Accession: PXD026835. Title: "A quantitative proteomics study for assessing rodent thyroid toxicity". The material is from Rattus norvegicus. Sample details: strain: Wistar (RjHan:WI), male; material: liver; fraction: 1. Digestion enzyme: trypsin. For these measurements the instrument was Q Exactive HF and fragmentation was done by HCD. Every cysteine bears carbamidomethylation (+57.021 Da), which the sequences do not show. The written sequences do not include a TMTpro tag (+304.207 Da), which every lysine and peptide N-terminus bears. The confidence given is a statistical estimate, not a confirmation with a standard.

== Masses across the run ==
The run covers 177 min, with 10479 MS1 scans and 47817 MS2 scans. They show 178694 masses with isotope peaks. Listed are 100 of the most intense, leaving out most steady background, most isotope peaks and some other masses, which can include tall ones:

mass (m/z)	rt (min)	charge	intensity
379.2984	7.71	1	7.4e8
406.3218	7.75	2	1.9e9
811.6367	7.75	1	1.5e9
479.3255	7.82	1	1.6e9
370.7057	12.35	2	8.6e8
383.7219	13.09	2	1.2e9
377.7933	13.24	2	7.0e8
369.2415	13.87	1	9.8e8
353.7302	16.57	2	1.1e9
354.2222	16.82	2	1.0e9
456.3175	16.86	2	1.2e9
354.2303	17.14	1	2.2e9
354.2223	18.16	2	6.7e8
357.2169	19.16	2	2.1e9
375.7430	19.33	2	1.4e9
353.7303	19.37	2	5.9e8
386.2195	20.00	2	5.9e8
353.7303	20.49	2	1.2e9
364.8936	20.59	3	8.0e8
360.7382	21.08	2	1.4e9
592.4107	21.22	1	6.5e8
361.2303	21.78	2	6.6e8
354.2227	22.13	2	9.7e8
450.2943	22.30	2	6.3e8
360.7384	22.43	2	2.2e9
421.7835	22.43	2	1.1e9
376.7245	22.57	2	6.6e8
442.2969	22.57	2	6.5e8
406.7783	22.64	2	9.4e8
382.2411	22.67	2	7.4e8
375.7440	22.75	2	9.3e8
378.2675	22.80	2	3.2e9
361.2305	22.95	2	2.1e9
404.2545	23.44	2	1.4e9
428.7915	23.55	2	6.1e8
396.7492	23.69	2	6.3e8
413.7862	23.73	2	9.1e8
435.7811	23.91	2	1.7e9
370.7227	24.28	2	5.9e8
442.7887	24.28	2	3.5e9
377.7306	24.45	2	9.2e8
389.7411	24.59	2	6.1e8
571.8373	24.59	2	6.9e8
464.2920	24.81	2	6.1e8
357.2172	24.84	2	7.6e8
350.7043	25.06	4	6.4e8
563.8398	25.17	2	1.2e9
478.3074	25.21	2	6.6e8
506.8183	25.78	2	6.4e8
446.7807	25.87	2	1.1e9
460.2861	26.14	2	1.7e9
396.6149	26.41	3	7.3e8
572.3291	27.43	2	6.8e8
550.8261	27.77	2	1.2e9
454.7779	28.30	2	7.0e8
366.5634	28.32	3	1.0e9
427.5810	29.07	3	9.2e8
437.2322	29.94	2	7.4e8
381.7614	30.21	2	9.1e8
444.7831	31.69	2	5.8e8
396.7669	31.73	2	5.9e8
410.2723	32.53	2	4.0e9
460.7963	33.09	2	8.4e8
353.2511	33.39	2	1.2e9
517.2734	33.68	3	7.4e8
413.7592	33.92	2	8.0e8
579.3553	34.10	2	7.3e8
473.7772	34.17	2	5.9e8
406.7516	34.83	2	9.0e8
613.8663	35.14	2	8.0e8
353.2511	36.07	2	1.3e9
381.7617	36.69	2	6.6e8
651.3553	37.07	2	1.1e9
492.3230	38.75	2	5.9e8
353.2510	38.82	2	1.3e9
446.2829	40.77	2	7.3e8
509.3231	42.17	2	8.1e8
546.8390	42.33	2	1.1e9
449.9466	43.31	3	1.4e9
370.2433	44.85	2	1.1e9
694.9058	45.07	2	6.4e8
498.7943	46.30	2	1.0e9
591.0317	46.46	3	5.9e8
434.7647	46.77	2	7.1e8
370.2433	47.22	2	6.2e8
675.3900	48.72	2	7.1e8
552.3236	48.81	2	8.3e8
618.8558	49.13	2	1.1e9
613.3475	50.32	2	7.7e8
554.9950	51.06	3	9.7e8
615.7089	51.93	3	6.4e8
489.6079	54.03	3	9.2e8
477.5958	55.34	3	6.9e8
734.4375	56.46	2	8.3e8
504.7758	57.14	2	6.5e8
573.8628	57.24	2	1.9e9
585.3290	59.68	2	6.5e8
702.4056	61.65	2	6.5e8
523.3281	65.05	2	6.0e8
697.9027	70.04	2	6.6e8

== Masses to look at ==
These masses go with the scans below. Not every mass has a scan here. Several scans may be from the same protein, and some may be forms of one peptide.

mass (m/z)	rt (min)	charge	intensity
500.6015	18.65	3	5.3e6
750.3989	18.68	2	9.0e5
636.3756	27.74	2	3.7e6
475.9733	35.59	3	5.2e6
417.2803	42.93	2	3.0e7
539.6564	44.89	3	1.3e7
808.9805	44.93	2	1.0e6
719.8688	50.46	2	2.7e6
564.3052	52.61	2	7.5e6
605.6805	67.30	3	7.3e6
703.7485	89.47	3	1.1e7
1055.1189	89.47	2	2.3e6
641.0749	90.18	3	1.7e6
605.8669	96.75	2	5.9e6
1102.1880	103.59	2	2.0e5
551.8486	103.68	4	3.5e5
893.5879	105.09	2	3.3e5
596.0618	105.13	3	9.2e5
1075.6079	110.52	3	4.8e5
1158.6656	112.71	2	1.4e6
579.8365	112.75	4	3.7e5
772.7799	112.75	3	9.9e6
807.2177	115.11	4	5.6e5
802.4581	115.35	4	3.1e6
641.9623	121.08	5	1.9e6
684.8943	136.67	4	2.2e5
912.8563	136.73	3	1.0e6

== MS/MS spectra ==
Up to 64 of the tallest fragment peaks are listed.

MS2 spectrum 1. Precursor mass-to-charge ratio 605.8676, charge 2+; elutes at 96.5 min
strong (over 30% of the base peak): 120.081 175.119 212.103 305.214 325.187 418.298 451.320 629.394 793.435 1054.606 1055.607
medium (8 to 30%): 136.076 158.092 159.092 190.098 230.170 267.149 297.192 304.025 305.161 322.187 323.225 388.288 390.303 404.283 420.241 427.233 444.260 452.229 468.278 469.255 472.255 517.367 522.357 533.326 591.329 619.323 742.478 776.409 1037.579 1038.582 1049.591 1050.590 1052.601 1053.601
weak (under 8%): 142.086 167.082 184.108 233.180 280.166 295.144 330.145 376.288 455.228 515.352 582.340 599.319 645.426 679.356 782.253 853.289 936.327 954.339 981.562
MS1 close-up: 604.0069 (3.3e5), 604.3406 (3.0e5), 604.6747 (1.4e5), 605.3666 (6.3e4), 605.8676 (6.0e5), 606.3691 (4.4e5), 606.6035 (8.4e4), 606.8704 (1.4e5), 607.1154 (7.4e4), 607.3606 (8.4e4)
Peak identities: y1 +R 175.119, y2 +F 322.187, y3 +F 469.255, y4 +L 582.340, y6 +PN 793.435, b1 +L 418.298, b2 +P 515.352, b3 +N 629.394, b4 +L 742.478, y1-NH3 158.092, y2-NH3 305.161, y3-NH3 452.229, y5-NH3 679.356, y6-NH3 776.409, a1 390.303, int(PNL) 325.187, int(PNLF) 472.255, int(PNLFF) 619.323, F immonium 120.081, intact tag 305.214
Candidate: LPNLFFR - 99%

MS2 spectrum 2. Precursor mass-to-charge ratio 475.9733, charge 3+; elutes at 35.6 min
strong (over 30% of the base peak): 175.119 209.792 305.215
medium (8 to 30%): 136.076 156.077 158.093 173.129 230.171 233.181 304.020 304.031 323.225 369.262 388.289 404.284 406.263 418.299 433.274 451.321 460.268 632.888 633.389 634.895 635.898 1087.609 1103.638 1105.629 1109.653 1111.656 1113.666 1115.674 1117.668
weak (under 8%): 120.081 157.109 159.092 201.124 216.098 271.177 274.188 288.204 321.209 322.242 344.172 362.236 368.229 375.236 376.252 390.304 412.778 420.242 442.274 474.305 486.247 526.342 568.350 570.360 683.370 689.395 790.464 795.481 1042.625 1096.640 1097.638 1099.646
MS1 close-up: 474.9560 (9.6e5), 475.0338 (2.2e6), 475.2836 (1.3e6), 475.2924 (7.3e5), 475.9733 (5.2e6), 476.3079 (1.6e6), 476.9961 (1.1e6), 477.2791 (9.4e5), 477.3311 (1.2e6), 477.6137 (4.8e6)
Peak identities: y1 +R 175.119, y2 +I 288.204, y3 +S 375.236, y4 +V 474.305, y6 +SQ 689.395, b1²⁺ +K 369.262, b2²⁺ +S 412.778, b4²⁺ +QV 526.342, y1-H2O 157.109, y1-NH3 158.093, y2-NH3 271.177, intact tag 305.215
Candidate: KSQVSIR - 99%

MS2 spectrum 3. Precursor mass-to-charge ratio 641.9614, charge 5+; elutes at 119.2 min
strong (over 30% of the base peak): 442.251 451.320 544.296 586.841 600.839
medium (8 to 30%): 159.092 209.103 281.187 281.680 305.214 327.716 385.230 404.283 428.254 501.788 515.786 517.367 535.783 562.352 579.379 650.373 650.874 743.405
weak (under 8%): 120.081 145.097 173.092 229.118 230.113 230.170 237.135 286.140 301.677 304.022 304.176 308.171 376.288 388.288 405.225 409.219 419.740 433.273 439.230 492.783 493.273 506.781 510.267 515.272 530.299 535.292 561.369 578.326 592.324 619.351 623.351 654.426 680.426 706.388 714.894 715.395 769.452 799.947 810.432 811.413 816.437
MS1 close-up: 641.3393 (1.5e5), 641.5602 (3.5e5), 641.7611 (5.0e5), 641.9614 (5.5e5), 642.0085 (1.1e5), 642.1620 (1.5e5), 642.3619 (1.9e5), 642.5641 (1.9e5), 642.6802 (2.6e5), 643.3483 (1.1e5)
Peak identities: -
Candidate: not identified

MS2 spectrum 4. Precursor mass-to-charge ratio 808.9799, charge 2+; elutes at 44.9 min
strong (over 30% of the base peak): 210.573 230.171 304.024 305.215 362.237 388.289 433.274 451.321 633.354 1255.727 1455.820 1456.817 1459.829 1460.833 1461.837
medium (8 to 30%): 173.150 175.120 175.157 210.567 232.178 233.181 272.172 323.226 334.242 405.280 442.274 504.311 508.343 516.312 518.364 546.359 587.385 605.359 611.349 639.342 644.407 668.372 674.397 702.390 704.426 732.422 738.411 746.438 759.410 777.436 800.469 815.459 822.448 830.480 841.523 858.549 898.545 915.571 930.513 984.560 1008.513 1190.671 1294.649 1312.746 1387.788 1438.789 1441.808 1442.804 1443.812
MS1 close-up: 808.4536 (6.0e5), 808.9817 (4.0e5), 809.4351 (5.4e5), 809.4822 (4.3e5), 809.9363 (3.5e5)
Peak identities: y1 +R 175.120, y2 +P 272.172, y5 +PGK 858.549, y6 +G 915.571, y9 +PGW 1255.727, b1 +G 362.237, b3 +PG 516.312, b4 +W 702.390, b5 +G 759.410, y5-NH3 841.523, y6-NH3 898.545, a1 334.242, a4 674.397, p-NH3²⁺ 800.469, intact tag 305.215
Candidate: GPGWGPGKPR - 99%

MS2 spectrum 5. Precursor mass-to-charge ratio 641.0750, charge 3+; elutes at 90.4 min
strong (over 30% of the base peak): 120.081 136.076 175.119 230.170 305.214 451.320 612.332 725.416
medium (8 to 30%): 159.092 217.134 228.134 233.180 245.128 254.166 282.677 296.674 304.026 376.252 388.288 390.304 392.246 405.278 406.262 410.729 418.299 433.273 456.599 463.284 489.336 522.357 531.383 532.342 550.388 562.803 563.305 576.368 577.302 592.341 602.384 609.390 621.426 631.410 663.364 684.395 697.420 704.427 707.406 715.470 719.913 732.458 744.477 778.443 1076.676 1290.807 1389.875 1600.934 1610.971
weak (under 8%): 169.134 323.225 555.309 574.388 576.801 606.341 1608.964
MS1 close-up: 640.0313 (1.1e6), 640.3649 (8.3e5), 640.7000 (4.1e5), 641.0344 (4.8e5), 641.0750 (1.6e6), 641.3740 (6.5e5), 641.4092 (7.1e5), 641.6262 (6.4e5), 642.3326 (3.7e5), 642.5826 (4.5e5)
Peak identities: y1 +R 175.119, y6 1076.676, y8 +TL 1290.807, y9 +V 1389.875, b1 +Q 433.273, b2 +V 532.342, b3 +V 631.410, b4 +T 732.458, a1 405.278, intact tag 305.214
Candidate: QVVTLLNELKR - 90%

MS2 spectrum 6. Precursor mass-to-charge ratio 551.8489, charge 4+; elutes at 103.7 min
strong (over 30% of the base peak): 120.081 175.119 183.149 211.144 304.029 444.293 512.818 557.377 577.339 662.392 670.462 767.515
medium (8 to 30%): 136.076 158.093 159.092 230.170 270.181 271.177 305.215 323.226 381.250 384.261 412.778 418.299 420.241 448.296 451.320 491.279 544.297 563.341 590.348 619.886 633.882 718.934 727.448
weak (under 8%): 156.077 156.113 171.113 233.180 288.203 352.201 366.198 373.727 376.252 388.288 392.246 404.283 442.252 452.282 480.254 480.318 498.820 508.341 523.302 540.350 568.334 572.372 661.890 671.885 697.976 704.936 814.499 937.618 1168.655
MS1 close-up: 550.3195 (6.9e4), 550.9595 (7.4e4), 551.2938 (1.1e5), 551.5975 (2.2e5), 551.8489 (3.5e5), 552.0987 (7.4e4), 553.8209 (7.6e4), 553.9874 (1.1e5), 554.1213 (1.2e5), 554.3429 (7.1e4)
Peak identities: y1 +R 175.119, y2 +L 288.203, y4 +GV 444.293, y5 +L 557.377, y6 +I 670.462, y7 +P 767.515, y7²⁺ 384.261, y9 +GL 937.618, b1 +S 392.246, b2²⁺ +K 412.778, b3²⁺ +A 448.296, b4²⁺ +E 512.818, b5²⁺ +E 577.339, b6²⁺ +L 633.882, b7²⁺ +G 662.392, b8²⁺ +L 718.934, y1-NH3 158.093, y2-NH3 271.177, y5-NH3 540.350, b5-H2O²⁺ 568.334, int(LG) 171.113, int(LP-CO) 183.149, int(LP) 211.144, int(LGV) 270.181, int(LGLP) 381.250, int(PILGV) 480.318, intact tag 305.215
Candidate: SKAEELGLPILGVLR selected as M+1 - 99%

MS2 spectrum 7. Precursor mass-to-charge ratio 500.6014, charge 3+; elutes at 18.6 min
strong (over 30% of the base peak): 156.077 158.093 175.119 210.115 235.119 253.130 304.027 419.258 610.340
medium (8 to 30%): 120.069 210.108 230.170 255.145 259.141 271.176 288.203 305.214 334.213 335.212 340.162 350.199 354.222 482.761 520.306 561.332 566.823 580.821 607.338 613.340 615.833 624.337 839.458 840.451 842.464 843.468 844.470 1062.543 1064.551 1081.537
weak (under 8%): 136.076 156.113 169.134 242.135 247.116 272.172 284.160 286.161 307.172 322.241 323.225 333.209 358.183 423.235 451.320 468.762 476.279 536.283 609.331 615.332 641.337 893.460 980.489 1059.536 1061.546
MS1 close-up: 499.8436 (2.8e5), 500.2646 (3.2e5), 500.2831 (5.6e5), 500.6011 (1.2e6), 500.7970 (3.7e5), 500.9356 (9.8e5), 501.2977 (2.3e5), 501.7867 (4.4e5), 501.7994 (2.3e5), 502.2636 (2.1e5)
Peak identities: y1 +H 156.077, y2 +P 253.130, y3 +S 340.162, y5 +PV 536.283, y8 +SNR 893.460, y9 +S 980.489, y10 +T 1081.537, b1 +N 419.258, b2 +T 520.306, b3 +S 607.338, b6²⁺ +SNR 482.761, b8²⁺ +PV 580.821, b9²⁺ +S 624.337, y2-H2O 235.119, b9-H2O²⁺ 615.332, int(PVS) 284.160, int(SNR) 358.183, intact tag 305.214
Candidate: NTSSNRPVSPH - 99%

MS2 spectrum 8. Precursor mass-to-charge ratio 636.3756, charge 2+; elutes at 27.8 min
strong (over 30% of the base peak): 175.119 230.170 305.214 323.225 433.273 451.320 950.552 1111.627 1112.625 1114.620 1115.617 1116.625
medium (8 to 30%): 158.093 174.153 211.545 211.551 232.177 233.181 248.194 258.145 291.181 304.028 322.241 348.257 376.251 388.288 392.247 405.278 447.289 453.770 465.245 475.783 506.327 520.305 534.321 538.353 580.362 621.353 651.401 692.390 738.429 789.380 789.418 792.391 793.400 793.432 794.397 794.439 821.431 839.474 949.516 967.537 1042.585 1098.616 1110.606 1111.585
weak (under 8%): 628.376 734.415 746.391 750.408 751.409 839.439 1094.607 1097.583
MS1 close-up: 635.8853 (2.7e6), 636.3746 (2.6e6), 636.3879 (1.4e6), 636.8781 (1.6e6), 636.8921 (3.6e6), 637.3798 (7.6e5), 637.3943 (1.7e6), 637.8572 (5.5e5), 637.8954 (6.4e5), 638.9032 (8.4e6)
Peak identities: y1 +K 451.320, y2 +S 538.353, y4 +AQ(deam) 738.429, b1 +A 376.251, b2 +A 447.289, b3 +S 534.321, b6 +AQ(deam)S 821.431, a1 348.257, a3 506.327, intact tag 305.214
Candidate: AASAQ(deam)SK - 65%

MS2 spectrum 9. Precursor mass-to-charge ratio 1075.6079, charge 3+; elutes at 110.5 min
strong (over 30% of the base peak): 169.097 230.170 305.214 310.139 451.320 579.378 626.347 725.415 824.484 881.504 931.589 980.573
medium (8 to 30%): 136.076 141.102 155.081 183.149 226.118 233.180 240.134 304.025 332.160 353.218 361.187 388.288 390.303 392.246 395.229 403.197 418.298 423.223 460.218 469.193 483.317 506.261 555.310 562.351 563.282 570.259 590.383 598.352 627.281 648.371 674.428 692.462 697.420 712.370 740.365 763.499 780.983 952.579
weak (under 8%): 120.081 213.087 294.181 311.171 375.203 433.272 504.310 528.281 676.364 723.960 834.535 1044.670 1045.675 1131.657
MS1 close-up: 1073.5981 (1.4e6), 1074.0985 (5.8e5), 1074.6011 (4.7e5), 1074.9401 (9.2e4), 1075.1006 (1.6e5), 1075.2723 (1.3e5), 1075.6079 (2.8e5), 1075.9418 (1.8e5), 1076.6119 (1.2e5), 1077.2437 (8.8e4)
Peak identities: y1 +K 451.320, y2 +Q 579.378, y3 +L 692.462, y4 +A 763.499, y5 +A 834.535, y6 +P 931.589, y7 +I 1044.670, b1 +S 392.246, b2 +Y 555.310, b3 +A 626.347, b4 +V 725.415, b5 +V 824.484, b6 +G 881.504, b7 +V 980.573, y2-NH3 562.351, a3 598.352, a4 697.420, a7 952.579, int(PA-CO) 141.102, int(GP) 155.081, int(PA) 169.097, int(PD) 213.087, int(GPA) 226.118, int(PAA) 240.134, int(VPP) 294.181, int(PPD) 310.139, int(PAY) 332.160, int(VGVP) 353.218, int(PAYA) 403.197, int(PPDI) 423.223, int(PPDIM(ox)) 570.259, int(PPDIM(ox)G) 627.281, Y immonium 136.076, intact tag 305.214, y7 13C 1045.675
Candidate: SYAVVGVPPDIM(ox)GIGPAYAIPAALQK selected as M+2 - 99%

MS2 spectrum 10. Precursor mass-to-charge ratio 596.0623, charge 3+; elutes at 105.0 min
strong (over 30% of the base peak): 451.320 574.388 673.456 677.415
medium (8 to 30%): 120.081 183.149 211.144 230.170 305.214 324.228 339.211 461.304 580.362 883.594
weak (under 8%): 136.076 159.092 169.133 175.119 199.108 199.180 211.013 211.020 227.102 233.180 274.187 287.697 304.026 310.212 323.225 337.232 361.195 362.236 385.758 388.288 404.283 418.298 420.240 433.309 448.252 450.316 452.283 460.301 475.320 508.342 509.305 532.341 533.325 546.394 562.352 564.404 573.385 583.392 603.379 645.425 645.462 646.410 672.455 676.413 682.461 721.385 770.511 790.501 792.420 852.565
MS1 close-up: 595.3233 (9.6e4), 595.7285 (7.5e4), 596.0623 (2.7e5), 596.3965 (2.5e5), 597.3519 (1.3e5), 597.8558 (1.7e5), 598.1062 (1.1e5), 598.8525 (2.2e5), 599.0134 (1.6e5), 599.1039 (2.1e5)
Peak identities: y1 +K 451.320, y2 +E 580.362, y3 +P 677.415, y3²⁺ 339.211, y4 +L 790.501, b1 +G 362.236, b2 +V 461.304, b3 +L 574.388, b4 +V 673.456, b5 +P 770.511, b6 +I 883.594, y2-H2O 562.352, a2 433.309, a3 546.394, a4 645.462, int(PI-CO) 183.149, int(PE-CO) 199.108, int(PI) 211.144, int(PE) 227.102, int(LVP) 310.212, int(PIL) 324.228, intact tag 305.214
Candidate: GVLVPILLPEK - 99%

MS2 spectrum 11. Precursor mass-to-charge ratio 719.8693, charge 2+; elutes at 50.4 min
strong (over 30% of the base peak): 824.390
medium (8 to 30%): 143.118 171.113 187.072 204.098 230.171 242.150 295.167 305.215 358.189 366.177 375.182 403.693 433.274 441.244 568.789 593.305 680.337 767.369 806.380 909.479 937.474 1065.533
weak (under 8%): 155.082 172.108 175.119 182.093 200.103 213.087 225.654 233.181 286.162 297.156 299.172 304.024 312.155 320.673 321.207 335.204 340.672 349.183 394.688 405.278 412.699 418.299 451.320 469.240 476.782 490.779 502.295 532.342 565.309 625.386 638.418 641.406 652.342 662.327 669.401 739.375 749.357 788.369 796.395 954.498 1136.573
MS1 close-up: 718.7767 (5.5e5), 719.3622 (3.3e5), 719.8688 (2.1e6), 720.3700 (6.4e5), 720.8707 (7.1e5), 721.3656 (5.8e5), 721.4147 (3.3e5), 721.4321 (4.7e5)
Peak identities: y2 +AN 204.098, b1 +Q 433.274, b2 +C 593.305, b3 +S 680.337, b4 +S 767.369, b5 +G 824.390, b6 +L 937.474, b7 +Q 1065.533, b8 +A 1136.573, y2-NH3 187.072, b3-H2O 662.327, b4-H2O 749.357, b5-H2O 806.380, a1 405.278, a2 565.309, a3 652.342, a4 739.375, a5 796.395, a6 909.479, int(GL-CO) 143.118, int(GL) 171.113, int(QA-CO) 172.108, int(QA) 200.103, int(LQ) 242.150, int(GLQ) 299.172, intact tag 305.215
Candidate: QCSSGLQAVAN - 99%

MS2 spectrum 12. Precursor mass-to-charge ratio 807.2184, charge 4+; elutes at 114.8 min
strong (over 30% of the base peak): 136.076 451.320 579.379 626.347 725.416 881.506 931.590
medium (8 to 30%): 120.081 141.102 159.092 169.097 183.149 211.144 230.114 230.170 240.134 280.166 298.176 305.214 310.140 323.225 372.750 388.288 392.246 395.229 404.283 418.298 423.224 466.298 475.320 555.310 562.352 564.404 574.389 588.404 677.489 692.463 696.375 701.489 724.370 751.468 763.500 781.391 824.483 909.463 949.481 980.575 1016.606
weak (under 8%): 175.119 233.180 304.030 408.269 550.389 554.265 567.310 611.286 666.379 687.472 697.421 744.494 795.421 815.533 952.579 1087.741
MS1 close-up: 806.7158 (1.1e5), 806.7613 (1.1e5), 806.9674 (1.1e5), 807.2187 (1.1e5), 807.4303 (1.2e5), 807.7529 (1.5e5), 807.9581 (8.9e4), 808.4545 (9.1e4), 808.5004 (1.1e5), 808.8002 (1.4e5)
Peak identities: y1 +K 451.320, y2 +Q 579.379, y3 +L 692.463, y4 +A 763.500, y6 +PA 931.590, y6²⁺ 466.298, b1 +S 392.246, b2 +Y 555.310, b3 +A 626.347, b4 +V 725.416, b5 +V 824.483, b6 +G 881.506, b7 +V 980.575, y2-NH3 562.352, a4 697.421, a7 952.579, int(PA-CO) 141.102, int(PA) 169.097, int(IP-CO) 183.149, int(IP) 211.144, int(PAA) 240.134, int(PPD) 310.140, int(PPDI) 423.224, Y immonium 136.076, intact tag 305.214
Candidate: SYAVVGVPPDIM(ox)GIGPAYAIPAALQK selected as M+3 - 90%

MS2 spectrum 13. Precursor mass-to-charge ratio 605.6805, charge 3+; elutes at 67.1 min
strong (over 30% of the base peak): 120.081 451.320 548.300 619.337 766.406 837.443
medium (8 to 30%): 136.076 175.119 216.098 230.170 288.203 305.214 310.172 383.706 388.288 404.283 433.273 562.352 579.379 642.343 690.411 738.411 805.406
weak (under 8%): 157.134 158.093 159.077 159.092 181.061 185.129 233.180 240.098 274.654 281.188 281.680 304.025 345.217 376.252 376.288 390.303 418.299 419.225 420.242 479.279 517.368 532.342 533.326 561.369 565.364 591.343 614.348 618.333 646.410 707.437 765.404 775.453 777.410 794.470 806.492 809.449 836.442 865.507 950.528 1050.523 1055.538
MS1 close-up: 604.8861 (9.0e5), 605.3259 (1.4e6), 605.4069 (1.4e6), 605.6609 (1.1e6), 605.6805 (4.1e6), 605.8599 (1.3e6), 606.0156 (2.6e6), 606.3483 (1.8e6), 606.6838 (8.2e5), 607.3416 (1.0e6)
Peak identities: y1 +K 451.320, y2 +Q 579.379, y3 +Q 707.437, y4 +S 794.470, y5 +A 865.507, b1 +Q 433.273, b2 +D 548.300, b3 +A 619.337, b4 +F 766.406, b5 +A 837.443, b6 +L 950.528, y2-H2O 561.369, y2-NH3 562.352, y2-NH3²⁺ 281.680, y3-NH3 690.411, a3 591.343, a4 738.411, a5 809.449, int(AL-CO) 157.134, int(AS) 159.077, int(AL) 185.129, int(SQ) 216.098, F immonium 120.081, intact tag 305.214
Candidate: QDAFALASQQK - 99%

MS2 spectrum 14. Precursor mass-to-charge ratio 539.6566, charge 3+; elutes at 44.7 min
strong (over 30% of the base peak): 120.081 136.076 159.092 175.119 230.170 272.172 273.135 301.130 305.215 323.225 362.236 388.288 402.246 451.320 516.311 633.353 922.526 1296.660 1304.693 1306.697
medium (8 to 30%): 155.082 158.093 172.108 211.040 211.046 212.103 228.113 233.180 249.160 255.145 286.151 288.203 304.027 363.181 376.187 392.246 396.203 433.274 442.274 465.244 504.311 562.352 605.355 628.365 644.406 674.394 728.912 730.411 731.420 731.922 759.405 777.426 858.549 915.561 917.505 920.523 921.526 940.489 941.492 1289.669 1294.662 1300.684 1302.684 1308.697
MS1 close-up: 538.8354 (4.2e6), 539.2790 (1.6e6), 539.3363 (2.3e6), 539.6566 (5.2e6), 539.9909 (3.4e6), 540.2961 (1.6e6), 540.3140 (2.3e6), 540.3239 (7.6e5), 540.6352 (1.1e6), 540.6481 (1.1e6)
Same neutral mass as scan 4, at another charge and at about the same time. Shared peaks include that scan's b1, b3, b5, y1, y2, y5 and y6.
Peak identities: y1 +R 175.119, y2 +P 272.172, y5 +PGK 858.549, y6 +G 915.561, y9²⁺ +PGW 628.365, b1 +G 362.236, b3 +PG 516.311, b5 +WG 759.405, y1-NH3 158.093, y2-NH3 255.145, a5 731.420, int(GPG) 212.103, int(GWG) 301.130, int(GPGK) 644.406, W immonium 159.092, intact tag 305.215
Candidate: GPGWGPGKPR - 99%

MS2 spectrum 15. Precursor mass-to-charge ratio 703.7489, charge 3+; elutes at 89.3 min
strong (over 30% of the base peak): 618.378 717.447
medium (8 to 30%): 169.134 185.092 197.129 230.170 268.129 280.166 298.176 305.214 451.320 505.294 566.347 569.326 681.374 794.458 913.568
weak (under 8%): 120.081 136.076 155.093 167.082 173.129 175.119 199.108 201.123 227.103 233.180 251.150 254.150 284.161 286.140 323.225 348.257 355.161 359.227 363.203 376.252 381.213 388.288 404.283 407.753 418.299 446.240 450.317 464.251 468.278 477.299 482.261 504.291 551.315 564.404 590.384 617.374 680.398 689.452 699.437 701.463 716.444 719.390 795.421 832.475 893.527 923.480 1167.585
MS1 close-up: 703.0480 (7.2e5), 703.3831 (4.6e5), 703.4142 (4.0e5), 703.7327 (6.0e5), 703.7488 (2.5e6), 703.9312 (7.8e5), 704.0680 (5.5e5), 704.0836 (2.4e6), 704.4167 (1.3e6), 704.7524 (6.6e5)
Peak identities: y1 +K 451.320, y2 +D 566.347, y3 +D 681.374, y4 +L 794.458, y5 +V 893.527, b1 +A 376.252, b2 +E 505.294, b3 +I 618.378, b4 +V 717.447, b6 +PV 913.568, b4-H2O 699.437, a1 348.257, a2 477.299, a3 590.384, a4 689.452, int(VP-CO) 169.134, int(VT-CO) 173.129, int(VP) 197.129, int(VT) 201.123, int(PVT-H2O) 280.166, int(PVT) 298.176, intact tag 305.214
Candidate: AEIVPVTTTVLDDK - 99%

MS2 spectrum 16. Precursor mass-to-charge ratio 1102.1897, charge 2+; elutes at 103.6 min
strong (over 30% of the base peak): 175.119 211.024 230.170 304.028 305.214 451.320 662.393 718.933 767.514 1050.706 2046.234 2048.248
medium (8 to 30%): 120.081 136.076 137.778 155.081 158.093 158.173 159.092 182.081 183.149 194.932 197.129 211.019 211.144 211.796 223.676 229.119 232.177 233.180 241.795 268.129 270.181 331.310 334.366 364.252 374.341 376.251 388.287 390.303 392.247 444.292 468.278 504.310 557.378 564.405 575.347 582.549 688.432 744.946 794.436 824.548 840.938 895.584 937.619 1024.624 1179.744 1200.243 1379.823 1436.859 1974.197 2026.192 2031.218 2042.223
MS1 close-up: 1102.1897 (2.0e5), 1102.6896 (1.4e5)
Peak identities: y1 +R 175.119, y4 +GVL 444.292, y5 +L 557.378, y7 +PI 767.514, y9 +GL 937.619, y10 +L 1050.706, y11 +E 1179.744, y13 +AE 1379.823, b1 +S 392.247, b2 +K 824.548, b3 +A 895.584, b4 +E 1024.624, b7²⁺ +ELG 662.393, b8 +L 1436.859, b8²⁺ 718.933, y1-NH3 158.093, a1 364.252, int(LGV) 270.181, intact tag 305.214
Candidate: SKAEELGLPILGVLR - 99%

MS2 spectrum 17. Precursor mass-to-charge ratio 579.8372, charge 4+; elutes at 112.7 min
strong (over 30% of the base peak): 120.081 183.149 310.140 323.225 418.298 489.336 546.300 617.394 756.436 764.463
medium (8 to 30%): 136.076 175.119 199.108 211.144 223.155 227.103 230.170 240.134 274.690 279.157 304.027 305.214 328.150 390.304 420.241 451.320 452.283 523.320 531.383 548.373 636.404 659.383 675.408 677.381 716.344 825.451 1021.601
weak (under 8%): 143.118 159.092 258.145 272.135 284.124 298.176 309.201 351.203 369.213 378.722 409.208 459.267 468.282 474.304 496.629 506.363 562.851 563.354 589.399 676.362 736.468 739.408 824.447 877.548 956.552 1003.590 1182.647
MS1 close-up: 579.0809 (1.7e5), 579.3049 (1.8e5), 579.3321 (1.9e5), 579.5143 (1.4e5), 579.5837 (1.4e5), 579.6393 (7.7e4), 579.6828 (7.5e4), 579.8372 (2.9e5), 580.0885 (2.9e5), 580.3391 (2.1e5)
Peak identities: y1 +R 175.119, y4 +AVN 459.267, y5 +S 546.300, y6 +L 659.383, y7 +P 756.436, y7²⁺ 378.722, y9 +TV 956.552, y11 +PE 1182.647, b1 +I 418.298, b2 +A 489.336, b3 +Q 617.394, b4 +F 764.463, b5 +L 877.548, b7 +SG 1021.601, y2-NH3 272.135, y7-NH3 739.408, b7-H2O 1003.590, a1 390.304, a3 589.399, a4 736.468, int(IP-CO) 183.149, int(PE-CO) 199.108, int(IP) 211.144, int(PE) 227.103, int(LSG-H2O) 240.134, int(LSG) 258.145, int(TVP) 298.176, int(PET-H2O) 310.140, int(PET) 328.150, int(PLSA) 369.213, int(PLSAV) 468.282, F immonium 120.081, intact tag 305.214
Candidate: IAQFLSGIPETVPLSAVNR - 99%

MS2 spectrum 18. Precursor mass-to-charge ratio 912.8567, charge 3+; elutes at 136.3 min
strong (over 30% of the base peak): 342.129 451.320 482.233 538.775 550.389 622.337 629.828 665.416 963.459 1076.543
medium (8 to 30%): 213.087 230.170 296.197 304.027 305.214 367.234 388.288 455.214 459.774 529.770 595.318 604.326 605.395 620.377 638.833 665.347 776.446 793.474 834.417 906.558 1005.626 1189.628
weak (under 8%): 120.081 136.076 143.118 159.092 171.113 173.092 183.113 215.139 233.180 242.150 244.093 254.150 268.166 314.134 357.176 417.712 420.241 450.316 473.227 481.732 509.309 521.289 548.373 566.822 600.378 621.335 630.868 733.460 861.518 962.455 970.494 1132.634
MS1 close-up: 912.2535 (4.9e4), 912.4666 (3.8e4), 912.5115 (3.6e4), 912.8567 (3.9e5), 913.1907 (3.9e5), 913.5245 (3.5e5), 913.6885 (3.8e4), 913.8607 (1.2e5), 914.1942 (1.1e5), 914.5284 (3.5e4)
Peak identities: y1 +K 451.320, y2 +V 550.389, y3 +D 665.416, y4 +Q 793.474, y5 +L 906.558, y6 +V 1005.626, b1 +D 420.241, b2 +T 521.289, b3 +T 622.337, b5 +PD 834.417, b6 +E 963.459, b7 +L 1076.543, b8 +L 1189.628, y4-NH3 776.446, b3-H2O 604.326, int(AV-CO) 143.118, int(AV) 171.113, int(TA) 173.092, int(PD) 213.087, int(LT) 215.139, int(LQ) 242.150, int(QD) 244.093, int(TPD) 314.134, int(PDE) 342.129, int(LQD) 357.176, int(PDEL) 455.214, intact tag 305.214
Candidate: DTTPDELLSAVLTAVLQDVK - 99%

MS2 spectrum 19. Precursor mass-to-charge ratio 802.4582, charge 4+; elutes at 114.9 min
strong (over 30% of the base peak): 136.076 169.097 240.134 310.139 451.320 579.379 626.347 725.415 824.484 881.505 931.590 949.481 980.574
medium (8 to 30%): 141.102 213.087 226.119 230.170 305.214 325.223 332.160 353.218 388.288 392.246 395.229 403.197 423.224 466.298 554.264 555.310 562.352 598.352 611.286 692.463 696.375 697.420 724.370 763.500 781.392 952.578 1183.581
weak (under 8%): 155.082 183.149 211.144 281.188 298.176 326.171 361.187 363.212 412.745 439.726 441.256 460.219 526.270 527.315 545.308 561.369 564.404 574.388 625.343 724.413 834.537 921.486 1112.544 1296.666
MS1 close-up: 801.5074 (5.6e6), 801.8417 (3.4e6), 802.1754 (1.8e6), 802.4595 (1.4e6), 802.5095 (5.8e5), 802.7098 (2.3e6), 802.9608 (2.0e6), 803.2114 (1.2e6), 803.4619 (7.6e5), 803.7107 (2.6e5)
Peak identities: y1 +K 451.320, y2 +Q 579.379, y3 +L 692.463, y4 +A 763.500, y5 +A 834.537, y6 +P 931.590, y6²⁺ 466.298, b1 +S 392.246, b2 +Y 555.310, b3 +A 626.347, b4 +V 725.415, b5 +V 824.484, b6 +G 881.505, b7 +V 980.574, y2-H2O 561.369, y2-NH3 562.352, a2 527.315, a3 598.352, a4 697.420, a7 952.578, int(PA-CO) 141.102, int(GP) 155.082, int(PA) 169.097, int(IP-CO) 183.149, int(IP) 211.144, int(PD) 213.087, int(GPA) 226.119, int(PAA) 240.134, int(PPD) 310.139, int(PDI) 326.171, int(PAY) 332.160, int(VGVP) 353.218, int(PAYA) 403.197, int(PPDI) 423.224, int(PPDIM) 554.264, int(PPDIMG) 611.286, Y immonium 136.076, intact tag 305.214
Candidate: SYAVVGVPPDIMGIGPAYAIPAALQK - 99%

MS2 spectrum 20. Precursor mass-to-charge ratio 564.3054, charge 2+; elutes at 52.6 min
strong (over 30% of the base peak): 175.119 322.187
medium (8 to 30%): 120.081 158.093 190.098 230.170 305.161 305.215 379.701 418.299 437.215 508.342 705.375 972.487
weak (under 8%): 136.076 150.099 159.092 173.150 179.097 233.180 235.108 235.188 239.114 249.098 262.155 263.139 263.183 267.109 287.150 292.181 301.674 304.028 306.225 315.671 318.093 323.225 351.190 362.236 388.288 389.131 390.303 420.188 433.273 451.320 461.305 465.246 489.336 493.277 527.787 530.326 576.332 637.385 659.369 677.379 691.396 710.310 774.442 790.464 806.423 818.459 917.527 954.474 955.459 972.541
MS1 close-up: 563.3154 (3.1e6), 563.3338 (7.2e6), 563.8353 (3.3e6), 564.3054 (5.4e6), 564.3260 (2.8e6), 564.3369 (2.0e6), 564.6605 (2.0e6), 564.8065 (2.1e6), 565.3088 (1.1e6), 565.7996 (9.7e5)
Peak identities: y1 +R 175.119, y2 +F 322.187, y3 +D 437.215, y6 +ASD 710.310, b1 +L 418.299, b2 +A 489.336, b4 +SD 691.396, b5 +D 806.423, y1-NH3 158.093, y2-NH3 305.161, y3-NH3 420.188, a1 390.303, int(SDD) 318.093, int(ASDD) 389.131, F immonium 120.081, intact tag 305.215
Candidate: LASDDFR - 99%

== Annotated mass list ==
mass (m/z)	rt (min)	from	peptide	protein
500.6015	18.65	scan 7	NTSSNRPVSPH	Sdhc
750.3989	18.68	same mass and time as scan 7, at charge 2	NTSSNRPVSPH	Sdhc
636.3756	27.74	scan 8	AASAQ(deam)SK (uncertain)	Acaa1a (or a close relative), if the peptide is right
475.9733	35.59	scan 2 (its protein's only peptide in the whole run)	KSQVSIR	Slc31a1 (rests on one peptide)
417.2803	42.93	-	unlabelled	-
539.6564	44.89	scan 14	GPGWGPGKPR	Agmo
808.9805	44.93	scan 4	GPGWGPGKPR	Agmo
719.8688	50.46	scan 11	QCSSGLQAVAN	Acaa1a (or a close relative)
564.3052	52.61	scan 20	LASDDFR	-
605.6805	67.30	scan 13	QDAFALASQQK	Acaa1a (or a close relative)
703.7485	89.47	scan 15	AEIVPVTTTVLDDK	Acaa1a (or a close relative)
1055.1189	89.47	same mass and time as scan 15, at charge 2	AEIVPVTTTVLDDK	Acaa1a (or a close relative)
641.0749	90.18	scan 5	QVVTLLNELKR	Acaa1a (or a close relative)
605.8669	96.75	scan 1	LPNLFFR	Agmo
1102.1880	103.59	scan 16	SKAEELGLPILGVLR	Acaa1a (or a close relative)
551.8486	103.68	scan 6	SKAEELGLPILGVLR selected as M+1	Acaa1a (or a close relative)
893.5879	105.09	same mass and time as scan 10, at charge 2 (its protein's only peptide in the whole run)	GVLVPILLPEK	Mpdu1 (rests on one peptide)
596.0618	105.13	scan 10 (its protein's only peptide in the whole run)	GVLVPILLPEK	Mpdu1 (rests on one peptide)
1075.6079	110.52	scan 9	SYAVVGVPPDIM(ox)GIGPAYAIPAALQK selected as M+2	Acaa1a (or a close relative)
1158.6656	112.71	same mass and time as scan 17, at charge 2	IAQFLSGIPETVPLSAVNR	Acaa1a (or a close relative)
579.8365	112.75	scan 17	IAQFLSGIPETVPLSAVNR	Acaa1a (or a close relative)
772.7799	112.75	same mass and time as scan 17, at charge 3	IAQFLSGIPETVPLSAVNR	Acaa1a (or a close relative)
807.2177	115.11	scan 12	SYAVVGVPPDIM(ox)GIGPAYAIPAALQK selected as M+3	Acaa1a (or a close relative)
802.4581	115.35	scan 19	SYAVVGVPPDIMGIGPAYAIPAALQK	Acaa1a (or a close relative)
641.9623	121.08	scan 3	unlabelled	-
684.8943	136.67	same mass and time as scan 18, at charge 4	DTTPDELLSAVLTAVLQDVK	Acaa1a (or a close relative)
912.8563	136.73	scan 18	DTTPDELLSAVLTAVLQDVK	Acaa1a (or a close relative)

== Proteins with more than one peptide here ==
- Scans 1, 4 and 14: 2 peptides of Alkylglycerol monooxygenase (Agmo, A0JPQ8). These scans cover residues 84-90 and 301-310 of its 447 residues.
- Scans 5, 6, 9, 11, 12, 13, 15, 16, 17, 18 and 19: 8 peptides of 3-ketoacyl-CoA thiolase A, peroxisomal (Acaa1a, P21775). These scans cover residues 68-87, 113-142, 209-219, 231-244, 301-341 and 396-406 of its 434 residues. Each could also come from a close relative. Scan 8 may belong here too.